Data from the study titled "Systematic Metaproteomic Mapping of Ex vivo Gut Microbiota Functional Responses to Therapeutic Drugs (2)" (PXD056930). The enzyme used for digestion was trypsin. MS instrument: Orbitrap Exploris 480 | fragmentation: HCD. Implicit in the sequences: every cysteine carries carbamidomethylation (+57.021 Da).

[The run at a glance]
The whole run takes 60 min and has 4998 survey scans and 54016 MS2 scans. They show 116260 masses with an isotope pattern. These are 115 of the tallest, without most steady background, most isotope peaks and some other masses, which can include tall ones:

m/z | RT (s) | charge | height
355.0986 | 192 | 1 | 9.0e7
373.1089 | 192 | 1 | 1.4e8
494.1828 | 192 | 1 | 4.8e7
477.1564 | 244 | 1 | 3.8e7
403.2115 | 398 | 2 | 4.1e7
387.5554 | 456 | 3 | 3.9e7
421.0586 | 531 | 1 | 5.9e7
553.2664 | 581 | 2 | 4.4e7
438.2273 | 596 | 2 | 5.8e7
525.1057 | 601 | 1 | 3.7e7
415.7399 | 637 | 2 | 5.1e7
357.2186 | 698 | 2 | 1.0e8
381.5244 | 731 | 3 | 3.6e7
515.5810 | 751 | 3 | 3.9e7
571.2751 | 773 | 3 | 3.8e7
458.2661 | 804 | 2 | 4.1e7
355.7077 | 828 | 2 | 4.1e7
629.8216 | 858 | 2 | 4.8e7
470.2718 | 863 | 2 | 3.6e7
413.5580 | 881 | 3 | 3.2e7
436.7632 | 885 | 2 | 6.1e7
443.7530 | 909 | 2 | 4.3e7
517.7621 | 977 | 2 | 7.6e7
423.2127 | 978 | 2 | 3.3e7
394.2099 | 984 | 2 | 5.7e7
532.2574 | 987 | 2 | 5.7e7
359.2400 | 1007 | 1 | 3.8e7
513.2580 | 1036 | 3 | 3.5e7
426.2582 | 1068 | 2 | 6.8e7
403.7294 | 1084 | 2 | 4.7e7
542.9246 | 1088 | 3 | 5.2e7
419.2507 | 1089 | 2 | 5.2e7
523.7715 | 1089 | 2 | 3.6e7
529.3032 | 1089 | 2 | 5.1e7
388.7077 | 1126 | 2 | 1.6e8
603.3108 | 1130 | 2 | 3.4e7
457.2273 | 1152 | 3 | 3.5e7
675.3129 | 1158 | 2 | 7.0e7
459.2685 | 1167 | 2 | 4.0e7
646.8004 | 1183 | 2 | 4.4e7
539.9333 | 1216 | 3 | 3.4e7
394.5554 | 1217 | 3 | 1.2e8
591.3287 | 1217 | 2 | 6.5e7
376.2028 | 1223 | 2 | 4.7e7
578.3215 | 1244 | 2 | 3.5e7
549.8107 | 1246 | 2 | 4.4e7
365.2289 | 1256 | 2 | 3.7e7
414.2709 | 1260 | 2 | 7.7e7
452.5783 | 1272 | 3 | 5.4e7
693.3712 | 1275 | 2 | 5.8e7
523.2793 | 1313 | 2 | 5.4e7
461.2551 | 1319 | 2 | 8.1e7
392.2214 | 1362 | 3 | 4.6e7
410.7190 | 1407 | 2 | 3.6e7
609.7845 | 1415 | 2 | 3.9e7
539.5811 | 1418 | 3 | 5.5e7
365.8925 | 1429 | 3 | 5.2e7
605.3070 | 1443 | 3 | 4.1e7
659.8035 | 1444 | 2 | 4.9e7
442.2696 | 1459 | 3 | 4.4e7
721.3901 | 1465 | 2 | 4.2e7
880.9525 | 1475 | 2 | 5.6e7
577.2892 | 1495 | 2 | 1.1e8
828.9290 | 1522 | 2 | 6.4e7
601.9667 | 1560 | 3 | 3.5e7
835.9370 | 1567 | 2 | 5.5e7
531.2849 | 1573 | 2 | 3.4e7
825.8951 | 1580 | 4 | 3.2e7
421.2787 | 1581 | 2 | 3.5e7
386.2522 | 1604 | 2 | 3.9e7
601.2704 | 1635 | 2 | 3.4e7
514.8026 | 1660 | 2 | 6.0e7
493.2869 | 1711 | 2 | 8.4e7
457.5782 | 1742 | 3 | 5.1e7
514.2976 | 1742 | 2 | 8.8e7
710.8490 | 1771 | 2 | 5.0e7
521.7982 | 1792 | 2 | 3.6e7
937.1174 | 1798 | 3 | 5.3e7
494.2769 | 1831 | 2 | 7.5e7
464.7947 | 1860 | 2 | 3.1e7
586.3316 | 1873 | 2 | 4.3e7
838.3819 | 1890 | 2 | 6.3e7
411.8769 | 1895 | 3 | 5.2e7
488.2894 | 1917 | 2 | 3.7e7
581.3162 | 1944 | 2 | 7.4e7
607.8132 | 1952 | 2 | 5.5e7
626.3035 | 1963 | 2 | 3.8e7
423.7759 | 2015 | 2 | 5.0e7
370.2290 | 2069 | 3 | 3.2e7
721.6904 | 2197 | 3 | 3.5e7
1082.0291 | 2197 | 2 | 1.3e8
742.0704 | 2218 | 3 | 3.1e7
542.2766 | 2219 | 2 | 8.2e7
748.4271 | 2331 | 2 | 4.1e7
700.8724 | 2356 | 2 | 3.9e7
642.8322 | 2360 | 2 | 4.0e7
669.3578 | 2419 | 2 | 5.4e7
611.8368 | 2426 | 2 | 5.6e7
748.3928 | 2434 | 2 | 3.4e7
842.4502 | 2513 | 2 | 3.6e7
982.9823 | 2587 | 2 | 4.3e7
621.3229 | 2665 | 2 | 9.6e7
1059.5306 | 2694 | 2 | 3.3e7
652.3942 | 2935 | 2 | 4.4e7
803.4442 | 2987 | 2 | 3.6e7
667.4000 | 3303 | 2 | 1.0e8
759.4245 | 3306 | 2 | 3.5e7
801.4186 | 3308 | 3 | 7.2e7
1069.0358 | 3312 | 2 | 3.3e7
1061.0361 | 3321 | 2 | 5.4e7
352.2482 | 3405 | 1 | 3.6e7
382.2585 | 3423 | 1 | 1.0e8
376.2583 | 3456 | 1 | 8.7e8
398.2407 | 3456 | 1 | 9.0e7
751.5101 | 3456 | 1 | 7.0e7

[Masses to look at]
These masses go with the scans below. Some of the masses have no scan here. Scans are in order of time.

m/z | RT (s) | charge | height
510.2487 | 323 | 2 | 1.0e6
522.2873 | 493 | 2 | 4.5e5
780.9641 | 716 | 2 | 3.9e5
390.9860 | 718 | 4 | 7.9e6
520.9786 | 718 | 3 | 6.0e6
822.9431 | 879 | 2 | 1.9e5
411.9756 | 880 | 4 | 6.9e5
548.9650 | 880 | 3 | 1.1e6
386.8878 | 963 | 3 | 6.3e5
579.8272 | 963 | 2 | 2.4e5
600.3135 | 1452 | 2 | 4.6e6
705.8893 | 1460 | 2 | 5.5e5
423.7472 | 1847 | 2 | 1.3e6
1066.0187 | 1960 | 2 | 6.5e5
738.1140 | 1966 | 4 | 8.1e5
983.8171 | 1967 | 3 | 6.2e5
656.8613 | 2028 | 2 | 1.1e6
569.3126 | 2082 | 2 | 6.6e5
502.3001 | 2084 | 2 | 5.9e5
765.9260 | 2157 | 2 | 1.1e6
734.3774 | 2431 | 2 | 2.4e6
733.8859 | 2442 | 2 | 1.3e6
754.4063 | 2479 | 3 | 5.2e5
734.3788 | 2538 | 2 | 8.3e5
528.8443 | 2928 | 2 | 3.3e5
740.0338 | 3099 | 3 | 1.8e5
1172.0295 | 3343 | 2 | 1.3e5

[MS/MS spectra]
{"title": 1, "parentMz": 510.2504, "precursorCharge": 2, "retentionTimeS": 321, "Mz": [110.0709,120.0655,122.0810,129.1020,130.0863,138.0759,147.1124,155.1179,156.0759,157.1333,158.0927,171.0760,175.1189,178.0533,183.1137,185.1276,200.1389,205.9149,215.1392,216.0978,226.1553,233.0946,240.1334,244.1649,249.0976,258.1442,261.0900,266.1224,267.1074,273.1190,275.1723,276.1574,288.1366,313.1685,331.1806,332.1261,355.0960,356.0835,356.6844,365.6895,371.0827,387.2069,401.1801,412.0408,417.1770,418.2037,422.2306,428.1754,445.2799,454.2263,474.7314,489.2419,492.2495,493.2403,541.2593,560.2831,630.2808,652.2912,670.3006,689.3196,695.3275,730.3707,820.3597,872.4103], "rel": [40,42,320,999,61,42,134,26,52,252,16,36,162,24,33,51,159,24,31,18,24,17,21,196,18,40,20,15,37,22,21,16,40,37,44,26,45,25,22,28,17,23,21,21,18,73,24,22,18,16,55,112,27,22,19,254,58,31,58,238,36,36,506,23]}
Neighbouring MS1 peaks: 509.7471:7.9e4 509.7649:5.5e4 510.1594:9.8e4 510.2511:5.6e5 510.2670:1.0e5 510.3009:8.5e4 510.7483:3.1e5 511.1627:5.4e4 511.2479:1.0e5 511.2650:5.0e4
Peak labels: y1 +R 175.1189; y4 +GAD 418.2037; y5 +A 489.2419; y6 +A 560.2831; y7 +E 689.3196; y8 +M 820.3597; y9^2 +K 474.7314; b2 +AK 200.1389; b3 +M 331.1806; y1-NH3 158.0927; y2-NH3 273.1190; y4-NH3 401.1801; b2-NH3 183.1137; b3-H2O 313.1685; internal-MEA 332.1261
Candidate: AKMEAAGADR
Estimated confidence: 0.99

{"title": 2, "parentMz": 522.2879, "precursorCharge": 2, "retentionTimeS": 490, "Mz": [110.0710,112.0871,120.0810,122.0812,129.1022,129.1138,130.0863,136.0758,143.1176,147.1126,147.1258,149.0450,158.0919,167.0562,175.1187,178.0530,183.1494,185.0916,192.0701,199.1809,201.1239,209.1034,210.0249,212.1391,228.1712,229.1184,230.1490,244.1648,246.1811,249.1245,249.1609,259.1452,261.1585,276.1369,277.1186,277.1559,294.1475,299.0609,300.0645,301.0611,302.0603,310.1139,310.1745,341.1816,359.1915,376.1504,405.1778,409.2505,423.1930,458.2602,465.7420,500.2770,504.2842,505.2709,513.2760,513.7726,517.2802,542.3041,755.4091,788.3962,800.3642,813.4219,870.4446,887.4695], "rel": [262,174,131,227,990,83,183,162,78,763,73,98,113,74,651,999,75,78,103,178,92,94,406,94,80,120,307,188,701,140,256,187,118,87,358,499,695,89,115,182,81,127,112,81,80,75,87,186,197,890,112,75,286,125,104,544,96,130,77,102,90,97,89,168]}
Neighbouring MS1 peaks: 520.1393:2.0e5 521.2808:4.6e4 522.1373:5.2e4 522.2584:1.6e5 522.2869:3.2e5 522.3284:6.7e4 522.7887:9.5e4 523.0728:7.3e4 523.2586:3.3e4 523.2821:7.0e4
Peak labels: y1 +R 175.1187; y7 788.3962; y8 +V 887.4695; b7 755.4091; y1-NH3 158.0919; y8-NH3 870.4446; a1 129.1138; precursor-H2O^2 513.2760; precursor-NH3^2 513.7726; imm R-NH3 112.0871
Candidate: RVNITGNNR
Estimated confidence: 0.90

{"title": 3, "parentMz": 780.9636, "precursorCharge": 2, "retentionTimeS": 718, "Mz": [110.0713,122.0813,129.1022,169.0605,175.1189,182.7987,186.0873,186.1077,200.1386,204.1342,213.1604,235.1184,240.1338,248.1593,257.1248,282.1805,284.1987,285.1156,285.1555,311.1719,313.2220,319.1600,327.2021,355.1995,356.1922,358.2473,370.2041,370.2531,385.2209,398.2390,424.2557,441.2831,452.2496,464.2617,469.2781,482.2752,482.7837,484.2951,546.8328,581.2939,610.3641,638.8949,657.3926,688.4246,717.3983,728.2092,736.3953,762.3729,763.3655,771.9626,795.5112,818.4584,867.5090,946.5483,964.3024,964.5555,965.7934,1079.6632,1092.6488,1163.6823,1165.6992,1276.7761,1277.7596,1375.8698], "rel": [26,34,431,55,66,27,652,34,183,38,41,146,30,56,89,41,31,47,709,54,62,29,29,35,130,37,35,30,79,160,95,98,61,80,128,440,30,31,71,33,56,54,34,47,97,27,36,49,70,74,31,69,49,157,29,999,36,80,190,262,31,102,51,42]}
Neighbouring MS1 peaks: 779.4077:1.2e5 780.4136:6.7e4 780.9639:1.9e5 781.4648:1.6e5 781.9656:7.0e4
Peak labels: y2 +TK 248.1593; y3 +H 385.2209; y4 +P 482.2752; y5 +K 610.3641; y8 +GSI 867.5090; y9 +P 964.5555; y9^2 482.7837; y10 +K 1092.6488; y10^2 546.8328; y11 +A 1163.6823; y12 +L 1276.7761; y12^2 638.8949; y13^2 +V 688.4246; b2 +GQ 186.0873; b3 +V 285.1555; b4 +L 398.2390; b5 +A 469.2781; b11 1079.6632; b13^2 +PH 657.3926; y1-H2O 129.1022; y4-H2O 464.2617; y9-H2O 946.5483; b2-NH3 169.0605; b5-NH3 452.2496; a5 441.2831; precursor-H2O^2 771.9626; internal-AK 200.1386; internal-VL 213.1604; internal-PH 235.1184; internal-VLA 284.1987; internal-LAK 313.2220; internal-PGSI 355.1995; imm H 110.0713
Candidate: GQVLAKPGSIKPHTK
Estimated confidence: 0.99

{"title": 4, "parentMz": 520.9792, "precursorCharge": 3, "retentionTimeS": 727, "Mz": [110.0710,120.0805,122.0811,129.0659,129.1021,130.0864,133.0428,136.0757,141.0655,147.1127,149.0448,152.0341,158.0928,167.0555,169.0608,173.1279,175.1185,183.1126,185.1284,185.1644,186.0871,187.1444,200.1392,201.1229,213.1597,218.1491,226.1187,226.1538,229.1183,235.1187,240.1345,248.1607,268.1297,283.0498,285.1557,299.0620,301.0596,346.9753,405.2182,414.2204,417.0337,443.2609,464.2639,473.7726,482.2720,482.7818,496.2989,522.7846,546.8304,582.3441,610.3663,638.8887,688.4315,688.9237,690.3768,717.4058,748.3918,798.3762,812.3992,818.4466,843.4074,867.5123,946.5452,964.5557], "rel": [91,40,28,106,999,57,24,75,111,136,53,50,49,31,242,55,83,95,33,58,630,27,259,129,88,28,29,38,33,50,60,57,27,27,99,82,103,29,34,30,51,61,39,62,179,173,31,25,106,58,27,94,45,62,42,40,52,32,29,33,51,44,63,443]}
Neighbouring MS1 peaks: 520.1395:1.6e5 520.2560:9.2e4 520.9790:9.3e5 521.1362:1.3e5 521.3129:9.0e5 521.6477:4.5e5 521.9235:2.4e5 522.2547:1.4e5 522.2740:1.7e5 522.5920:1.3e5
The same neutral mass as scan 3, at another charge and at about the same time. Recurring here: scan 3's y2, y4, y5, y8, y9, y9^2, y10^2 and y12^2.
Peak labels: y1 +K 147.1127; y2 +T 248.1607; y4 +PH 482.2720; y5 +K 610.3663; y8 +GSI 867.5123; y9 +P 964.5557; y9^2 482.7818; y10^2 +K 546.8304; y11^2 +A 582.3441; y12^2 +L 638.8887; b2 +GQ 186.0871; b3 +V 285.1557; y1-H2O 129.1021; y1-NH3 130.0864; y4-H2O 464.2639; y9-H2O 946.5452; y9-H2O^2 473.7726; b2-NH3 169.0608; b3-NH3 268.1297; a2 158.0928; internal-SI-CO 173.1279; internal-SI-H2O 183.1126; internal-LA 185.1284; internal-VL-CO 185.1644; internal-AK 200.1392; internal-SI 201.1229; internal-VL 213.1597; internal-KP 226.1538; internal-PH 235.1187; imm H 110.0710
Candidate: GQVLAKPGSIKPHTK
Estimated confidence: 0.99

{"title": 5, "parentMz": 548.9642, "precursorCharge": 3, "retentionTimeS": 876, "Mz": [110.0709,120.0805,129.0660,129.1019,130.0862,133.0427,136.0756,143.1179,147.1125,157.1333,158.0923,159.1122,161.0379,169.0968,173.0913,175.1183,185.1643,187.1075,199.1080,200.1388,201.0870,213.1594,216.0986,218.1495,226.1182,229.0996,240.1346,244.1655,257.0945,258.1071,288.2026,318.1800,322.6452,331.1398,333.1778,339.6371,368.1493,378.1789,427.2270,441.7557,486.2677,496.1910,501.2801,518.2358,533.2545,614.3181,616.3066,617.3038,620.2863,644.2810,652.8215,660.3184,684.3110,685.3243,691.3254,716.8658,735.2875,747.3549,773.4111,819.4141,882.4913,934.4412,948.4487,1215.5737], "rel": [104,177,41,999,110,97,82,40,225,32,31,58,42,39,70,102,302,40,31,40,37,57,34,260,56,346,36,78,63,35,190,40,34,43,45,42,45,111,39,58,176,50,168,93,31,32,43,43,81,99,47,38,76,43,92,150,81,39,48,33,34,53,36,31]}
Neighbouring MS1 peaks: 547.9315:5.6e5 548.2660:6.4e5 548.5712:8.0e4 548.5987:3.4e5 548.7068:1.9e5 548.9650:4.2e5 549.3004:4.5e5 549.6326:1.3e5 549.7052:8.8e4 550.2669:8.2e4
Peak labels: y1 +K 147.1125; y2 +A 218.1495; y3 +D 333.1778; y5 +AE 533.2545; y6 +S 620.2863; y7 +A 691.3254; y8 +K 819.4141; y9 +D 934.4412; y12^2 +EQL 652.8215; y13^2 +K 716.8658; y14^2 +I 773.4111; b2 +VI 213.1594; y1-H2O 129.1019; y1-NH3 130.0862; y2-H2O 200.1388; a2 185.1643
Candidate: VIKEQLDKASAEDAK
Estimated confidence: 0.99

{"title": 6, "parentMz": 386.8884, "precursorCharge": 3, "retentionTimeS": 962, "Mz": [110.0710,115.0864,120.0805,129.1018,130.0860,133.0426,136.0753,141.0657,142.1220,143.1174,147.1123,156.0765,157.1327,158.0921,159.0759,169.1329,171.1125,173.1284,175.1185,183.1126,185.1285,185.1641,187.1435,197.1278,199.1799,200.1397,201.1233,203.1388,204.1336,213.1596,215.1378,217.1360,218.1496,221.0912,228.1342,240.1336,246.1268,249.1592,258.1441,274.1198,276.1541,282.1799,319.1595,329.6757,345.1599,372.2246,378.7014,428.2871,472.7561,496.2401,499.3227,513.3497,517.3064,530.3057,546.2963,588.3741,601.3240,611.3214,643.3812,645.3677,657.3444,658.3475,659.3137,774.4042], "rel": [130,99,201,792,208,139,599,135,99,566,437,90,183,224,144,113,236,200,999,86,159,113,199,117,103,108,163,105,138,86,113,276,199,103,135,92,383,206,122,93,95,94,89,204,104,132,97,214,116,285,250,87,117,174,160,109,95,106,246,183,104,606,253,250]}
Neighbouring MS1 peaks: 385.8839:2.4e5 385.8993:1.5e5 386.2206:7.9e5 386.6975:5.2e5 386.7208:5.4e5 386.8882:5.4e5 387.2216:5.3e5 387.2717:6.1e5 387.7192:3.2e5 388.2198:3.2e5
Peak labels: y1 +R 175.1185; y4 +DKV 517.3064; y5 +Q 645.3677; y6 +E 774.4042; y8^2 +GL 472.7561; b2 +LT 215.1378; y1-NH3 158.0921; y6-H2O^2 378.7014; b2-H2O 197.1278; a2 187.1435
Candidate: LTGLEQDKVR
Estimated confidence: 0.99

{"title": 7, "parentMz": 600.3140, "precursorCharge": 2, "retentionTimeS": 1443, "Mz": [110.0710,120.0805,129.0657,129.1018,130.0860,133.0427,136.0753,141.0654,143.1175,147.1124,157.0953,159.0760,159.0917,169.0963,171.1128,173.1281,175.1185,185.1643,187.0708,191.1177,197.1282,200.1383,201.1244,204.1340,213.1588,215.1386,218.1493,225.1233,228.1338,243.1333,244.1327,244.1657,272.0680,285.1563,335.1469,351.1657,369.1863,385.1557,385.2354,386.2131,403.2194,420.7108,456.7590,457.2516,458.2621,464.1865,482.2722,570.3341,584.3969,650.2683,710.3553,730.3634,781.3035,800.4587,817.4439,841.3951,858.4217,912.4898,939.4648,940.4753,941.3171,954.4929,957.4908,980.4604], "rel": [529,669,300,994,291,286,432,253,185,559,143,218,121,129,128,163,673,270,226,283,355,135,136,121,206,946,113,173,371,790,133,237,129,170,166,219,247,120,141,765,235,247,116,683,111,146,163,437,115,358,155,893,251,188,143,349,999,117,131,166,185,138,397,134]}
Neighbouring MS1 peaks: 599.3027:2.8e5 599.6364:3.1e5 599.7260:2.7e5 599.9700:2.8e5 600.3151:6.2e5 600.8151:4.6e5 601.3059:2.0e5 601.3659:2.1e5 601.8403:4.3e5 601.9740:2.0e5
Peak labels: y1 +R 175.1185; y3 +PN 386.2131; y4 +A 457.2516; y5 +L 570.3341; y6 +C 730.3634; y7 +Q 858.4217; y8 +V 957.4908; b2 +EL 243.1333; y3-NH3 369.1863; y7-NH3 841.3951; b2-H2O 225.1233; a2 215.1386; imm C(cam) 133.0427
Candidate: ELVQCLAPNR
Estimated confidence: 0.99

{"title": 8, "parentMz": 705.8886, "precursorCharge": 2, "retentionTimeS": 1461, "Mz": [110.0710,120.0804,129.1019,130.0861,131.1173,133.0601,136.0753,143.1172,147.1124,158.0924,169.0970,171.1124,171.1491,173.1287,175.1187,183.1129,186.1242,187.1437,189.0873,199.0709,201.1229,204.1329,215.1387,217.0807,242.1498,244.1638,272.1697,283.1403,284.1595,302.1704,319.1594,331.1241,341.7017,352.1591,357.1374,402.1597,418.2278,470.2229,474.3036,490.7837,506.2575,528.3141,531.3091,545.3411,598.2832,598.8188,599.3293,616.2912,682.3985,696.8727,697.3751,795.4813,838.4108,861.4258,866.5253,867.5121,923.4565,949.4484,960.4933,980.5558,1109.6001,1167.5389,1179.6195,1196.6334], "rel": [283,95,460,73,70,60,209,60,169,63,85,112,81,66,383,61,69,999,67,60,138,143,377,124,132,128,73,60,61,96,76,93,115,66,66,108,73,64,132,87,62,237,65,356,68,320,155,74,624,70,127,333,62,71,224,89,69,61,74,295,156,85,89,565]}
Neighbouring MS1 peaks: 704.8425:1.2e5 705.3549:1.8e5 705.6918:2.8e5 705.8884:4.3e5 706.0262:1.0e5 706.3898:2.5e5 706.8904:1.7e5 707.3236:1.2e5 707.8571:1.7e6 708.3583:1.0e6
Peak labels: y1 +R 175.1187; y4 +TVV 474.3036; y5 +A 545.3411; y6 +H 682.3985; y6^2 341.7017; y7 +L 795.4813; y8 +A 866.5253; y9 +N 980.5558; y9^2 490.7837; y10 +E 1109.6001; y11 +S 1196.6334; y11^2 598.8188; b2 +TL 215.1387; b3 +S 302.1704; b6 +ENA 616.2912; y1-NH3 158.0924; y5-NH3 528.3141; b3-H2O 284.1595; b6-H2O 598.2832; a2 187.1437; precursor-NH3^2 697.3751; internal-LS-CO 173.1287; internal-LS-H2O 183.1129; internal-SE-CO 189.0873; internal-SE-H2O 199.0709; internal-LS 201.1229; internal-SE 217.0807; internal-SEN 331.1241; internal-SENA 402.1597; imm H 110.0710
Candidate: TLSENALHATVVR
Estimated confidence: 0.99

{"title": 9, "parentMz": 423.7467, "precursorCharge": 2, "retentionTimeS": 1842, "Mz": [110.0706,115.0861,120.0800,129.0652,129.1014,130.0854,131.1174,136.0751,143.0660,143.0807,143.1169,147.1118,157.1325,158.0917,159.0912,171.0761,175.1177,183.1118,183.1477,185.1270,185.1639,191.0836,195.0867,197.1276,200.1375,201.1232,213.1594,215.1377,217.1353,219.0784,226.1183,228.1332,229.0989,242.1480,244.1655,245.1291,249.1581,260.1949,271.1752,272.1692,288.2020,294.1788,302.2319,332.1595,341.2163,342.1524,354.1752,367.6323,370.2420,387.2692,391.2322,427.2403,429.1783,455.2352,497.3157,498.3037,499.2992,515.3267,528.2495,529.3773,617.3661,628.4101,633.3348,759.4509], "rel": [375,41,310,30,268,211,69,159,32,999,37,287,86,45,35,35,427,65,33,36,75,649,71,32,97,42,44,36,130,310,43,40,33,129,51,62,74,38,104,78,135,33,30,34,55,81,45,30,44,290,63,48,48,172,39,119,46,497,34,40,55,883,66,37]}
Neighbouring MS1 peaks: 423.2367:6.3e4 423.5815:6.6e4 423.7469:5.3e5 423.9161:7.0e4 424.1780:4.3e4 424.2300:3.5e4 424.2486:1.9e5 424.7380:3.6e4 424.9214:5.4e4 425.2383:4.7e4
Peak labels: y1 +R 175.1177; y2 +L 288.2020; y3 +V 387.2692; y4 +Q 515.3267; y5 +L 628.4101; y6 +M 759.4509; b2 +SM 219.0784; b3 +L 332.1595; y1-NH3 158.0917; y2-NH3 271.1752; y3-NH3 370.2420; y4-H2O 497.3157; y4-NH3 498.3037; a2 191.0836; internal-VL-CO 185.1639; internal-QV-CO 200.1375; internal-VL 213.1594; internal-ML-CO 217.1353; internal-QV 228.1332; internal-LQ 242.1480; internal-ML 245.1291; internal-LQV 341.2163
Candidate: SMLQVLR
Estimated confidence: 0.99

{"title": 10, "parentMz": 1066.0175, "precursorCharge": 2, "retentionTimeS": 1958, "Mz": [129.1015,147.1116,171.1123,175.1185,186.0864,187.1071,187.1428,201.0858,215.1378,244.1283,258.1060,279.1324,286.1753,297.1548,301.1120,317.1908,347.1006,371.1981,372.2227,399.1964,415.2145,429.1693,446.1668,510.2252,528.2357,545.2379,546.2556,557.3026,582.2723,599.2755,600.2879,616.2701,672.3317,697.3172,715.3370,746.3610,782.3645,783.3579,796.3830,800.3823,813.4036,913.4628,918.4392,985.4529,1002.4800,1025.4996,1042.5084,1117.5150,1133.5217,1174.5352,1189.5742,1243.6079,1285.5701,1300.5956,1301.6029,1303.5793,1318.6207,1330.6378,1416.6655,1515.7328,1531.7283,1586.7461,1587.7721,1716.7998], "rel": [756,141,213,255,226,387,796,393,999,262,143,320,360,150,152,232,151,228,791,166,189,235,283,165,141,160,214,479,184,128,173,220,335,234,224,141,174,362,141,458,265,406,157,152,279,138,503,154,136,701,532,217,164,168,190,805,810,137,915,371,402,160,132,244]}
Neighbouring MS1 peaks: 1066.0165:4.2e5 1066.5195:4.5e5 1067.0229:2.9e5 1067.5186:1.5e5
Peak labels: y2 +PA 187.1071; y3 +G 244.1283; y4 +K 372.2227; y6 +GQ 557.3026; y7 +D 672.3317; y8 +Q 800.3823; y9 +I 913.4628; y10 +E 1042.5084; y11 +F 1189.5742; y12 +E 1318.6207; y14 +NV 1531.7283; y16 +GQ 1716.7998; b2 +TL 215.1378; b3 +A 286.1753; b4 +E 415.2145; b6 +GQ 600.2879; b8 +NV 813.4036; y8-H2O 782.3645; y8-NH3 783.3579; y10-NH3 1025.4996; y12-H2O 1300.5956; y12-NH3 1301.6029; b7-NH3 697.3172; b8-NH3 796.3830; a2 187.1428; internal-GQ 186.0864; internal-AE 201.0858; internal-AEG 258.1060; internal-QDG 301.1120; internal-GQKG 371.1981; internal-GQNV 399.1964; internal-EGQN 429.1693
Candidate: TLAEGQNVEFEIQDGQKGPA
Estimated confidence: 0.99

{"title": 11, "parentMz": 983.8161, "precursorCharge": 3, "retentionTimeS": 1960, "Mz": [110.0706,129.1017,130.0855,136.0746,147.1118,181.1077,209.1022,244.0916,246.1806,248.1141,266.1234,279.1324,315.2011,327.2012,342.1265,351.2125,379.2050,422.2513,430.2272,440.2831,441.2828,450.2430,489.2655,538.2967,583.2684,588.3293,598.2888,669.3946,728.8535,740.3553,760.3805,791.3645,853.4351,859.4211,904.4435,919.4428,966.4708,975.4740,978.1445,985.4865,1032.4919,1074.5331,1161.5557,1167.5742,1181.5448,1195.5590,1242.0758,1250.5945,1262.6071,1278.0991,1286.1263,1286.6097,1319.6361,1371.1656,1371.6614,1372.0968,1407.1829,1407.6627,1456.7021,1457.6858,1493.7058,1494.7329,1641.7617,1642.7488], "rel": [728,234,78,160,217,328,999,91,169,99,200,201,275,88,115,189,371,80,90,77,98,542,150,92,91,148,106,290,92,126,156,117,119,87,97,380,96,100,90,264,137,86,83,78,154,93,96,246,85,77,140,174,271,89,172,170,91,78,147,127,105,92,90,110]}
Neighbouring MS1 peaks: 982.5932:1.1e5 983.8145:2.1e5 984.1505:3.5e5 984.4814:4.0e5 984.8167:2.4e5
Peak labels: y1 +K 147.1118; y2 +V 246.1806; y4 +NE 489.2655; y5 +V 588.3293; y7 +GD 760.3805; y8^2 +V 430.2272; y10 +TN 1074.5331; y11 +S 1161.5557; y12 +T 1262.6071; y13 +G 1319.6361; y14 +H 1456.7021; y14^2 728.8535; y16 +NA 1641.7617; y23^2 1250.5945; y24^2 +A 1286.1263; y26^2 +GI 1371.1656; b2 +HA 209.1022; b3 +G 266.1234; b4 +I 379.2050; b5 +A 450.2430; b8 +PED 791.3645; b9 +I 904.4435; b10 +Q 1032.4919; b11 +Y 1195.5590; b11^2 598.2888; b14 +LNA 1493.7058; b23^2 1181.5448; y1-H2O 129.1017; y1-NH3 130.0855; y23-NH3^2 1242.0758; b3-H2O 248.1141; a2 181.1077; a4 351.2125; a5 422.2513; a11 1167.5742; precursor-NH3^3 978.1445; internal-NE 244.0916; internal-PED 342.1265; internal-PEDIQ 583.2684; imm H 110.0706; imm Y 136.0746; y26^2 iso1 1371.6614
Candidate: HAGIAPEDIQYLNAHGTSTNVGDVNEVK
Estimated confidence: 0.99

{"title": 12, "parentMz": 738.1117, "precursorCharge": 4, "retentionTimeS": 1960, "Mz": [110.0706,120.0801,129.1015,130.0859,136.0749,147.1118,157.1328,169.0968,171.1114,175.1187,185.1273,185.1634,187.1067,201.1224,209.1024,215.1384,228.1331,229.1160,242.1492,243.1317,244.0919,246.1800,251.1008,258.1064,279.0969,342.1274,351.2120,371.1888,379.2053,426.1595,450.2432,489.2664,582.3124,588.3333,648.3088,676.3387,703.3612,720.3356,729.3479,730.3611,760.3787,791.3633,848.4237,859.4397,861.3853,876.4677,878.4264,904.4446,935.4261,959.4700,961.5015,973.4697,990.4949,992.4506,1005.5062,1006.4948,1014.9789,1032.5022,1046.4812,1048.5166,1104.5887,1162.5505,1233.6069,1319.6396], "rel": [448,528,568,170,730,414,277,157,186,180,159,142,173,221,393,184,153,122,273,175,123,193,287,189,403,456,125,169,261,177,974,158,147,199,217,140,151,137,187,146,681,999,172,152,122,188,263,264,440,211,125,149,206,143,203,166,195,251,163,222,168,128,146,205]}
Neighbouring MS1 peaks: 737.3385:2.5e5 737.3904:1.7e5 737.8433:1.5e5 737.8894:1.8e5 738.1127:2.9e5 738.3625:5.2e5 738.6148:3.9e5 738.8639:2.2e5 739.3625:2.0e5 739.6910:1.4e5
The same neutral mass as scan 11, at another charge and at about the same time. The peaks in common include that scan's b9, b10, y1, y2, y4, y5, y7 and y13.
Peak labels: y1 +K 147.1118; y2 +V 246.1800; y4 +NE 489.2664; y5 +V 588.3333; y6 +D 703.3612; y7 +G 760.3787; y8 +V 859.4397; y13 1319.6396; y18^2 959.4700; b2 +HA 209.1024; b4 +GI 379.2053; b5 +A 450.2432; b7 +PE 676.3387; b8 +D 791.3633; b9 +I 904.4446; b10 +Q 1032.5022; y1-H2O 129.1015; y1-NH3 130.0859; y14-NH3^2 720.3356; y19-NH3^2 1014.9789; a4 351.2120; internal-IA-CO 157.1328; internal-AP 169.0968; internal-GI 171.1114; internal-IA 185.1273; internal-DI-CO 201.1224; internal-LN 228.1331; internal-DI 229.1160; internal-IQ 242.1492; internal-NE 244.0919; internal-PED 342.1274; internal-VGDV 371.1888; imm H 110.0706; imm Y 136.0749
Candidate: HAGIAPEDIQYLNAHGTSTNVGDVNEVK
Estimated confidence: 0.99

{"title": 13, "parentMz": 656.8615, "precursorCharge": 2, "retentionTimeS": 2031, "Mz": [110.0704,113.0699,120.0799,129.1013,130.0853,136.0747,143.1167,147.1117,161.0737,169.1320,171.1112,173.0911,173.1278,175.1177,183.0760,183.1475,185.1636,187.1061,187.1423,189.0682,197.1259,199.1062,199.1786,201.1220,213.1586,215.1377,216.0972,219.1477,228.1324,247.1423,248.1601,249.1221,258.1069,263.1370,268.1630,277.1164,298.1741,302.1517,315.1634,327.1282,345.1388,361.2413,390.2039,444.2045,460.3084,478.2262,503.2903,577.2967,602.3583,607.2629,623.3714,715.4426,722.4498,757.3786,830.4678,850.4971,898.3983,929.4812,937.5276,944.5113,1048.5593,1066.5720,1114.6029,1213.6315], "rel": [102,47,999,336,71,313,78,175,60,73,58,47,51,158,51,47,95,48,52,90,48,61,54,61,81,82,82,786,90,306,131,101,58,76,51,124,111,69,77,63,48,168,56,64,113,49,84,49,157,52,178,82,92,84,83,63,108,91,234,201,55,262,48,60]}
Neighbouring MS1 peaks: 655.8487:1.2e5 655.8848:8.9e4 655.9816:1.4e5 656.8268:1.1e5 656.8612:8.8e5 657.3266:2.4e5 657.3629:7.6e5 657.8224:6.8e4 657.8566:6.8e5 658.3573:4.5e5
Peak labels: y1 +K 147.1117; y2 +T 248.1601; y3 +L 361.2413; y4 +V 460.3084; y5 +Y 623.3714; y7 +QV 850.4971; y8 +S 937.5276; y9 +E 1066.5720; y10 +F 1213.6315; b2 +VF 247.1423; y1-H2O 129.1013; y1-NH3 130.0853; y9-H2O 1048.5593; a2 219.1477; internal-VL-CO 185.1636; internal-LT-CO 187.1423; internal-LT-H2O 197.1259; internal-VL 213.1586; internal-LT 215.1377; internal-SQ 216.0972; internal-QV 228.1324; internal-FE-CO 249.1221; internal-VY 263.1370; internal-FE 277.1164; internal-SQV 315.1634; internal-ESQ-H2O 327.1282; internal-ESQ 345.1388; internal-ESQV 444.2045; internal-SQVY 478.2262; imm F 120.0799; imm Y 136.0747
Candidate: VFESQVYVLTK
Estimated confidence: 0.99

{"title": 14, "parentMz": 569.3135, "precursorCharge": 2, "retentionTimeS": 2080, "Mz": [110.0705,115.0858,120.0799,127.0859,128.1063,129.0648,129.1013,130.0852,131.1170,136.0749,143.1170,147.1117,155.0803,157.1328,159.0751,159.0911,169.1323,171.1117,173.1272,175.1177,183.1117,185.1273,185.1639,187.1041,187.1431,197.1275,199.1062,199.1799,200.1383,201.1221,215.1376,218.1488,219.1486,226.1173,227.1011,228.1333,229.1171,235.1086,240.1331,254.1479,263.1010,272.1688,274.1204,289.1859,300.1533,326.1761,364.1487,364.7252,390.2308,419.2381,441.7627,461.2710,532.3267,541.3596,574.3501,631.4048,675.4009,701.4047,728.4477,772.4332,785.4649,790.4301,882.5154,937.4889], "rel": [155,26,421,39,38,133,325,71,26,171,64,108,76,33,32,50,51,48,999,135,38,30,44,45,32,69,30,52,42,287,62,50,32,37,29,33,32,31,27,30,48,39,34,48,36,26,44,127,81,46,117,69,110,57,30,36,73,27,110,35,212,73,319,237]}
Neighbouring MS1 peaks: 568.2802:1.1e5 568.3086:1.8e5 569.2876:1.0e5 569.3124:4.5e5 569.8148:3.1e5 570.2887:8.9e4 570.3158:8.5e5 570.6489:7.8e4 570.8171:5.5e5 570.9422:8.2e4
Peak labels: y1 +K 147.1117; y2 +A 218.1488; y3 +A 289.1859; y4 +T 390.2308; y5 +A 461.2710; y6 +L 574.3501; y7 +T 675.4009; y8 +D 790.4301; y9 +F 937.4889; b2 +TV 201.1221; y1-H2O 129.1013; y1-NH3 130.0852; y2-H2O 200.1383; b2-H2O 183.1117; a2 173.1272; internal-LA-CO 157.1328; internal-LA 185.1273; internal-TL-CO 187.1431; internal-TL-H2O 197.1275; internal-TL 215.1376; internal-FD-CO 235.1086; internal-FD 263.1010; internal-FDT 364.1487; imm F 120.0799
Candidate: TVFDTLATAAK
Estimated confidence: 0.99

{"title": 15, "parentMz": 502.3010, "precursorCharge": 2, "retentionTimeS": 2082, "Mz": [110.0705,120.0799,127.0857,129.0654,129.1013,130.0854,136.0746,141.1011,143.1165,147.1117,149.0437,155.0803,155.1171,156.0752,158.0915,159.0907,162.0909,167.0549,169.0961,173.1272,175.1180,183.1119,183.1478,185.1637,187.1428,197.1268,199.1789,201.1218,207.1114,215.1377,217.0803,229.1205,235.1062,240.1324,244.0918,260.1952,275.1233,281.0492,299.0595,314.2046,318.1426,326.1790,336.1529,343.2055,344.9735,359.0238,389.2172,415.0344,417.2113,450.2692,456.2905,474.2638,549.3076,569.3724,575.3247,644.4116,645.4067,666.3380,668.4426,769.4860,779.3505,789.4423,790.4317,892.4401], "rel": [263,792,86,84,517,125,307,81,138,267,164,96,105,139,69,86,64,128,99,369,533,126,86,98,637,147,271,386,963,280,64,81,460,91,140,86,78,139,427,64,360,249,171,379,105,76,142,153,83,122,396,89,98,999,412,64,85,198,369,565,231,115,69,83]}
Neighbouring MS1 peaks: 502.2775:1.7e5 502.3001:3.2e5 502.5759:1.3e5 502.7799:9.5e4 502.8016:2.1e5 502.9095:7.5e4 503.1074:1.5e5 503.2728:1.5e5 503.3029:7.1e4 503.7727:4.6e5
Peak labels: y1 +R 175.1180; y3 +PA 343.2055; y4 +I 456.2905; y5 +I 569.3724; y6 +V 668.4426; y7 +T 769.4860; b2 +SF 235.1062; b3 +T 336.1529; y1-NH3 158.0915; y3-NH3 326.1790; y8-NH3^2 450.2692; b3-H2O 318.1426; b4-H2O 417.2113; a2 207.1114; internal-PA-CO 141.1011; internal-PA 169.0961; internal-TV-CO 173.1272; internal-TV-H2O 183.1119; internal-TV 201.1218; internal-TVI 314.2046; imm F 120.0799
Candidate: SFTVIIPAR
Estimated confidence: 0.99

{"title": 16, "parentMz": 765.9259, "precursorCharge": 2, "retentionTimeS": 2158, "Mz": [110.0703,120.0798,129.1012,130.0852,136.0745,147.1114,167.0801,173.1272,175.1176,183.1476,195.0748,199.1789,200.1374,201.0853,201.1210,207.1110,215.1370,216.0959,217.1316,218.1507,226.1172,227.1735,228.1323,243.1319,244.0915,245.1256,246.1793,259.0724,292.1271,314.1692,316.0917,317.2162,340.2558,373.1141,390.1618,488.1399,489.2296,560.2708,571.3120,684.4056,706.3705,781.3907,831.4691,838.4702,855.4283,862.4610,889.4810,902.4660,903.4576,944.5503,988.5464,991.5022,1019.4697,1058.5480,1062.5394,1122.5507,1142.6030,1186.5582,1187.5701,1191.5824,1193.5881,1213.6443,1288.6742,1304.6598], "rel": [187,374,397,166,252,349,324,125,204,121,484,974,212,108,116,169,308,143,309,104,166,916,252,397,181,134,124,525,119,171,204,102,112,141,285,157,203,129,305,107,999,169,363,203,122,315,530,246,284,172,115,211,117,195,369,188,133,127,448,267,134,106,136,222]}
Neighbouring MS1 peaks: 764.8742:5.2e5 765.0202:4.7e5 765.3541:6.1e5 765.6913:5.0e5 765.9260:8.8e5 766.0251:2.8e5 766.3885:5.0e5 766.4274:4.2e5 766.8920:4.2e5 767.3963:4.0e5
Peak labels: y1 +K 147.1114; y2 +A 218.1507; y3 +V 317.2162; y6 +PYE 706.3705; y8 +GV 862.4610; y9 +E 991.5022; y10 +A 1062.5394; y11 +E 1191.5824; y12 +I 1304.6598; b2 +II 227.1735; b3 +I 340.2558; y1-H2O 129.1012; y1-NH3 130.0852; y2-H2O 200.1374; y2-NH3 201.1210; a2 199.1789; internal-IEA 314.1692; internal-PYE 390.1618; internal-VPYE 489.2296; internal-PYEVA 560.2708; imm Y 136.0745
Candidate: IIIEAEGVPYEVAK
Estimated confidence: 0.99
Further peaks fit a co-eluting peptide: NETNEIFIPVAER, 2+, precursor 766.39. Ions: y1 175.1176; b2 244.0915; y5 571.3120; y7 831.4691; y8 944.5503; y11 1288.6742

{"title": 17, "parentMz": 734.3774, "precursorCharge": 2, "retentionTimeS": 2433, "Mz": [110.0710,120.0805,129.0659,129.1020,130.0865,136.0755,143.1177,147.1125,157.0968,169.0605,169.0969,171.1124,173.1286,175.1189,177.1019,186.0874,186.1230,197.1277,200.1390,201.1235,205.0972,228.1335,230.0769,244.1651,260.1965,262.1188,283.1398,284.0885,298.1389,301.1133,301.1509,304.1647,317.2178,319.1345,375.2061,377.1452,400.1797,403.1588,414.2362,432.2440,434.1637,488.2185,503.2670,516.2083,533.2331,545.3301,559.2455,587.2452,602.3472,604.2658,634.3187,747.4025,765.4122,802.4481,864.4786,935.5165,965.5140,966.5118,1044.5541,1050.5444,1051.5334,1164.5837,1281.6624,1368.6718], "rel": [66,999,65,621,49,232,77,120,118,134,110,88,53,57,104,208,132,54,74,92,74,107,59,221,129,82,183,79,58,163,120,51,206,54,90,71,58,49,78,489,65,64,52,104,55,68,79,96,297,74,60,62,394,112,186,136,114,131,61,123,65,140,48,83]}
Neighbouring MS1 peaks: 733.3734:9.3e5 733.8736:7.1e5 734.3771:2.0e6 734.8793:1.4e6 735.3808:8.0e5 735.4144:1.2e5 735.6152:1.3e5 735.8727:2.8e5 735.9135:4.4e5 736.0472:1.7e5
Peak labels: y2 +KL 260.1965; y3 +G 317.2178; y4 +N(deam) 432.2440; y5 +I 545.3301; y6 +G 602.3472; y7 +Y 765.4122; y8 +V 864.4786; y9 +A 935.5165; y10 +D 1050.5444; y11 +N 1164.5837; y13 +GF 1368.6718; b2 +VG 157.0968; b3 +F 304.1647; b5 +ND 533.2331; b6 +A 604.2658; y4-H2O 414.2362; b5-NH3 516.2083; b6-NH3 587.2452; a2 129.1020; internal-AV-CO 143.1177; internal-AV 171.1124; internal-GF-CO 177.1019; internal-GK 186.1230; internal-GF 205.0972; internal-ND 230.0769; internal-FN 262.1188; internal-NDA 301.1133; internal-N(deam)GK 301.1509; internal-FND 377.1452; internal-NDAV 400.1797; internal-GFND 434.1637; imm F 120.0805; imm Y 136.0755
Candidate: VGFNDAVYGIN(deam)GKL
Estimated confidence: 0.99

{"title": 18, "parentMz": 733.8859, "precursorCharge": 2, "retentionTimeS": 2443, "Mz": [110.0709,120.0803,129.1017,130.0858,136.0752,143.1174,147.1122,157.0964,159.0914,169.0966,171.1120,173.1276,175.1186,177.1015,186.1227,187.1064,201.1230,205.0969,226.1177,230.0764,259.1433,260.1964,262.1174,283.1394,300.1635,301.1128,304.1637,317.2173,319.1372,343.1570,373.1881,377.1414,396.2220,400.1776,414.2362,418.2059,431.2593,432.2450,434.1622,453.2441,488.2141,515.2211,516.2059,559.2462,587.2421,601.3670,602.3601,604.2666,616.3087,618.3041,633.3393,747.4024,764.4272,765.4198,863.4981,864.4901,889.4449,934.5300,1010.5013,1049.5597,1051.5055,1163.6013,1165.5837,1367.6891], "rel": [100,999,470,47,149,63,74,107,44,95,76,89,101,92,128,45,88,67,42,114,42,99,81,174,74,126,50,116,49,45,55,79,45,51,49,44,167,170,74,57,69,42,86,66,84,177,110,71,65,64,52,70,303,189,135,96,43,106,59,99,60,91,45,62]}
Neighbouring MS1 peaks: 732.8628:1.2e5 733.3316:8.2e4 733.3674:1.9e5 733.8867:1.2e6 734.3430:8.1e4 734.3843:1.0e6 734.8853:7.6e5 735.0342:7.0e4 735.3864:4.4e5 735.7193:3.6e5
Relative to scan 17, this peptide measures about 0.98 Da lighter. Shared peaks include that scan's b2, b3, b6, y2 and y3. Shifted by that mass: that scan's y4 to 431.2593, y6 to 601.3670, y7 to 764.4272, y8 to 863.4981, y9 to 934.5300.
Peak labels: y2 +KL 260.1964; y3 +G 317.2173; y4 +N 431.2593; y6 +GI 601.3670; y7 +Y 764.4272; y8 +V 863.4981; y9 +A 934.5300; y10 +D 1049.5597; y11 +N 1163.6013; y13 +GF 1367.6891; b2 +VG 157.0964; b3 +F 304.1637; b4 +N 418.2059; b6 +DA 604.2666; y4-NH3 414.2362; y7-NH3 747.4024; b5-H2O 515.2211; b5-NH3 516.2059; b6-NH3 587.2421; a2 129.1017; internal-AV-CO 143.1174; internal-AV 171.1120; internal-GF-CO 177.1015; internal-GK 186.1227; internal-GF 205.0969; internal-ND 230.0764; internal-FN 262.1174; internal-NGK 300.1635; internal-NDA 301.1128; internal-GFN 319.1372; internal-FND 377.1414; internal-NDAV 400.1776; internal-GFND 434.1622; imm F 120.0803; imm Y 136.0752
Candidate: VGFNDAVYGINGKL
Estimated confidence: 0.99

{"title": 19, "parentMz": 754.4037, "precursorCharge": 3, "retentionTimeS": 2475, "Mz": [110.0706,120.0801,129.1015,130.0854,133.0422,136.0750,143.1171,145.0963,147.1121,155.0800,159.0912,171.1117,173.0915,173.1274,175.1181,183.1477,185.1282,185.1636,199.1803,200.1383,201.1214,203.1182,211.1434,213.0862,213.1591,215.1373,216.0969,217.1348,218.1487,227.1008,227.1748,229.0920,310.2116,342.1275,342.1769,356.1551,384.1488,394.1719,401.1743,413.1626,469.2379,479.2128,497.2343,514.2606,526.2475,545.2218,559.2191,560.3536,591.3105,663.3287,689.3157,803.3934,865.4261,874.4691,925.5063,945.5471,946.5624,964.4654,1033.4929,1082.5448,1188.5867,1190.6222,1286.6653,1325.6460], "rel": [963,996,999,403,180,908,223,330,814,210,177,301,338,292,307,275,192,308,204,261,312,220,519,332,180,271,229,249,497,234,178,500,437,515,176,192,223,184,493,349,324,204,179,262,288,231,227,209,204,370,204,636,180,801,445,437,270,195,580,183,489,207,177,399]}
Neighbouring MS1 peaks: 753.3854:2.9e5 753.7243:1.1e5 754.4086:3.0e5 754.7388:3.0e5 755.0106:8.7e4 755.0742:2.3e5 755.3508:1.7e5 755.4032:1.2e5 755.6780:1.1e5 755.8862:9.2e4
Peak labels: y1 +K 147.1121; y2 +A 218.1487; y5 +EMI 591.3105; y7 +PD 803.3934; y12 1188.5867; y13 +H 1325.6460; y13^2 663.3287; y17^2 874.4691; b2 +AT 173.0915; b4 +NN 401.1743; b5 +I 514.2606; y1-H2O 129.1015; y1-NH3 130.0854; y2-H2O 200.1383; y2-NH3 201.1214; y6-NH3 689.3157; b2-H2O 155.0800; b4-NH3 384.1488; b5-NH3 497.2343; a2 145.0963; internal-GGT 216.0969; internal-PLV 310.2116; internal-PDE 342.1275; internal-NNI 342.1769; internal-PLVLH 560.3536; imm H 110.0706
Candidate: ATNNIPLVLHGGTGIPDEMIAK
Estimated confidence: 0.90

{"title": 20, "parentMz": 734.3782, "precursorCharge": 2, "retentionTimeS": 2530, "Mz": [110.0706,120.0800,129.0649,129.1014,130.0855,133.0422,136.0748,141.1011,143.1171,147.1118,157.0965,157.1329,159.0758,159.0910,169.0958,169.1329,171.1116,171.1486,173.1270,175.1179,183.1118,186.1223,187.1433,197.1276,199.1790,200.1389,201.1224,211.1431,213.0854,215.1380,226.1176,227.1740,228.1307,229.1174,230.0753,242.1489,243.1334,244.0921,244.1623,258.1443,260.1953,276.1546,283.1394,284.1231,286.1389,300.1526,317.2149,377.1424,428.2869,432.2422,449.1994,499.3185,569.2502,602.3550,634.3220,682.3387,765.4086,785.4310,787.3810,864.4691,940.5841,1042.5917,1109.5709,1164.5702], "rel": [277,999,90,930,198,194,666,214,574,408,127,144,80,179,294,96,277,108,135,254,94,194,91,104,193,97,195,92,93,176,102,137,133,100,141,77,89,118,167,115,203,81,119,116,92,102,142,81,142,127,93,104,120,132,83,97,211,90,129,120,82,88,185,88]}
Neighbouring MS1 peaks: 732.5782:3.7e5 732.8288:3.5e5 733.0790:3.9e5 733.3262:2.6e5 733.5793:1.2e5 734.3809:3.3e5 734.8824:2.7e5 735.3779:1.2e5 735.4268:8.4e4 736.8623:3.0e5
Same precursor as scan 17, but 2 min later. The peaks in common include that scan's b2, y2, y3, y4, y6, y7, y8 and y11.
Peak labels: y2 +KL 260.1953; y3 +G 317.2149; y4 +N(deam) 432.2422; y6 +GI 602.3550; y7 +Y 765.4086; y8 +V 864.4691; y11 +NDA 1164.5702; b2 +VG 157.0965; a2 129.1014; internal-DAV 286.1389; internal-FND 377.1424; internal-DAVY 449.1994; imm F 120.0800; imm Y 136.0748
Candidate: VGFNDAVYGIN(deam)GKL
Estimated confidence: 0.95

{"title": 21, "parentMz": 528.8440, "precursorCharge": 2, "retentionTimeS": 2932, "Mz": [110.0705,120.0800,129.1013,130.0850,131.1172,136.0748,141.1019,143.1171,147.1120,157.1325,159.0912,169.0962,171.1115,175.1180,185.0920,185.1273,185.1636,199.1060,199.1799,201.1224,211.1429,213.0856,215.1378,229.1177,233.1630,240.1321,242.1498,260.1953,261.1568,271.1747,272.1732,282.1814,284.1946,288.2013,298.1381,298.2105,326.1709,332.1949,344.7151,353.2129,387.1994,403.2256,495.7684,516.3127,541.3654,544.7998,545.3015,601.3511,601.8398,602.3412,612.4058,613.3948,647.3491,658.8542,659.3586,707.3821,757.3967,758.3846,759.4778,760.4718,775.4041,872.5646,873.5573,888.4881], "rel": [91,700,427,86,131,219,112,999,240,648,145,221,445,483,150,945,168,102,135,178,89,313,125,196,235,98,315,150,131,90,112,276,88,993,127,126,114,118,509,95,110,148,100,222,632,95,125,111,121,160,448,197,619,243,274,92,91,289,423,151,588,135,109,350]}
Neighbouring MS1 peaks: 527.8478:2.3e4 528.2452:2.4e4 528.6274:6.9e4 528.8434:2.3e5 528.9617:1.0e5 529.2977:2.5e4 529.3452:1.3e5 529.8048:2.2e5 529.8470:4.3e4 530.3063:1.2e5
Peak labels: y1 +K 147.1120; y2 +L 260.1953; y5 +PAL 541.3654; y6 +A 612.4058; y7 +F 759.4778; y8 +L 872.5646; b2 +LA 185.1273; b3 +L 298.2105; b5 +FA 516.3127; y1-H2O 129.1013; y1-NH3 130.0850; a2 157.1325; internal-APA 240.1321; internal-PAL 282.1814; internal-ALF 332.1949; internal-FAPA 387.1994; imm F 120.0800
Candidate: LALFAPALLK
Estimated confidence: 0.99
Further peaks fit a co-eluting peptide: GIIQMLDLR, 2+, precursor 529.81. Ions: b2 171.1115; y1 175.1180; b3 284.1946; y2 288.2013; y3 403.2256; y5 647.3491; y6 775.4041; y7 888.4881

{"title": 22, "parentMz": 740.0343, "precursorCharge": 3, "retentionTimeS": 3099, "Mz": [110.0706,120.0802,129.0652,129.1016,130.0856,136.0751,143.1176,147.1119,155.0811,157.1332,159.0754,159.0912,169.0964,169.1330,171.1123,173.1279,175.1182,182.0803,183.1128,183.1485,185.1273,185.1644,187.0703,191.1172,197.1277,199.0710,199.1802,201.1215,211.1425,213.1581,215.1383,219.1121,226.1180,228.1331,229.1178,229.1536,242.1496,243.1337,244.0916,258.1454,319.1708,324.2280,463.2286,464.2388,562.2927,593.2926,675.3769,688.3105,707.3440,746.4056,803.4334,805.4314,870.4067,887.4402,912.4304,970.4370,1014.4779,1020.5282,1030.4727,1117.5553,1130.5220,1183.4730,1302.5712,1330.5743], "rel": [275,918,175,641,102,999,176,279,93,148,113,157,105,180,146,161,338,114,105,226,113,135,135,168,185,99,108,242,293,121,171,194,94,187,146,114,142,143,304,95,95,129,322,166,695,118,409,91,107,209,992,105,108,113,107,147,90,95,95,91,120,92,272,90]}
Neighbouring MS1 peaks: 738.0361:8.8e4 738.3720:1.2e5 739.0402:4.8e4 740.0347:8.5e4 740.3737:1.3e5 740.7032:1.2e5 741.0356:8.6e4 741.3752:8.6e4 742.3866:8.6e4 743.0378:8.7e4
Peak labels: y1 +R 175.1182; y4 +NSS 463.2286; y5 +V 562.2927; y6 +I 675.3769; y7 +A 746.4056; y8 +G 803.4334; b2 +GA 129.0652; b3 +D 244.0916; b8 887.4402; b10 +NE 1130.5220; b12 +DG 1302.5712; internal-GLG 228.1331; internal-LGA 242.1496; imm H 110.0706; imm F 120.0802
Candidate: GADLVHFFNEDGLGAIVNSSR
Estimated confidence: 0.99

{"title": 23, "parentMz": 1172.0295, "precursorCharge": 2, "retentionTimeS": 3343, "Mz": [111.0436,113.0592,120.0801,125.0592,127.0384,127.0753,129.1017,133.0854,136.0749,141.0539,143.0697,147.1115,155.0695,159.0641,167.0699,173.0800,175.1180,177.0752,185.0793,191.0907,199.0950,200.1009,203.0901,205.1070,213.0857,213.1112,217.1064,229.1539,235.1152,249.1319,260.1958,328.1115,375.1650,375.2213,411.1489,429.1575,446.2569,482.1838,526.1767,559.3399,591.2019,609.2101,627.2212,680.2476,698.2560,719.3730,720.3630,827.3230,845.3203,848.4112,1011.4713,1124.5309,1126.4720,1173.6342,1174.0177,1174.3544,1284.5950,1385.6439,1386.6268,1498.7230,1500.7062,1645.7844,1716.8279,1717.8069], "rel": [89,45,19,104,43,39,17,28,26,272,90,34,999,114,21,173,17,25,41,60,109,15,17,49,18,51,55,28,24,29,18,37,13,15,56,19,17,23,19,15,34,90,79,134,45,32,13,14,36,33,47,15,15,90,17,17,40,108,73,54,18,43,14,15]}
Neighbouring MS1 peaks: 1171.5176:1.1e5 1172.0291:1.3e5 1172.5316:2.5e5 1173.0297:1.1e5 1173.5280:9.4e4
Peak labels: y1 +K 147.1115; y2 +L 260.1958; y3 +D 375.2213; y4 +A 446.2569; y5 +L 559.3399; y6 +C 719.3730; y7 +E 848.4112; y8 +Y 1011.4713; y10 +CL 1284.5950; y11 +T 1385.6439; y12 +I 1498.7230; y13 +F 1645.7844; y14 +A 1716.8279; b4 411.1489; b5 +D 526.1767; b6 +T 627.2212; b7 +A 698.2560; b8 +F 845.3203; y1-H2O 129.1017; b6-H2O 609.2101; b7-H2O 680.2476; b8-H2O 827.3230; internal-PDD 328.1115; internal-ITC 375.1650; internal-PDDT 429.1575; imm F 120.0801; imm Y 136.0749
Candidate: (pyro)-QSPDDTAFITCLYECLADLK
Estimated confidence: 0.99

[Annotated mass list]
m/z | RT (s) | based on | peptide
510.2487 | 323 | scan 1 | AKMEAAGADR
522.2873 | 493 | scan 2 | RVNITGNNR
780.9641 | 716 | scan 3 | GQVLAKPGSIKPHTK
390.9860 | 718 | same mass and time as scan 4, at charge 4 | GQVLAKPGSIKPHTK
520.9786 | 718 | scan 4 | GQVLAKPGSIKPHTK
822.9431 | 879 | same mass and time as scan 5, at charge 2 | VIKEQLDKASAEDAK
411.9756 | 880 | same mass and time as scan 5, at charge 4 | VIKEQLDKASAEDAK
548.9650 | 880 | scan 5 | VIKEQLDKASAEDAK
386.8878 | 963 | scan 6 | LTGLEQDKVR
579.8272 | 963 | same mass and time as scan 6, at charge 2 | LTGLEQDKVR
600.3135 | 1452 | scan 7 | ELVQCLAPNR
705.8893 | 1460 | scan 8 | TLSENALHATVVR
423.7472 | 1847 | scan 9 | SMLQVLR
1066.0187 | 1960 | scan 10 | TLAEGQNVEFEIQDGQKGPA
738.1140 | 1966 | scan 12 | HAGIAPEDIQYLNAHGTSTNVGDVNEVK
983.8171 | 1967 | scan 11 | HAGIAPEDIQYLNAHGTSTNVGDVNEVK
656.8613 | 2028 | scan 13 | VFESQVYVLTK
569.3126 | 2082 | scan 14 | TVFDTLATAAK
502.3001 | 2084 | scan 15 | SFTVIIPAR
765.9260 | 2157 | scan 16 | IIIEAEGVPYEVAK
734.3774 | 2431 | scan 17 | VGFNDAVYGIN(deam)GKL
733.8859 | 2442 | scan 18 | VGFNDAVYGINGKL
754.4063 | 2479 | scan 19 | ATNNIPLVLHGGTGIPDEMIAK
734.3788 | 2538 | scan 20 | VGFNDAVYGIN(deam)GKL
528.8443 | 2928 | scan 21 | LALFAPALLK
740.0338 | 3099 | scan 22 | GADLVHFFNEDGLGAIVNSSR
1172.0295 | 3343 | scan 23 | (pyro)-QSPDDTAFITCLYECLADLK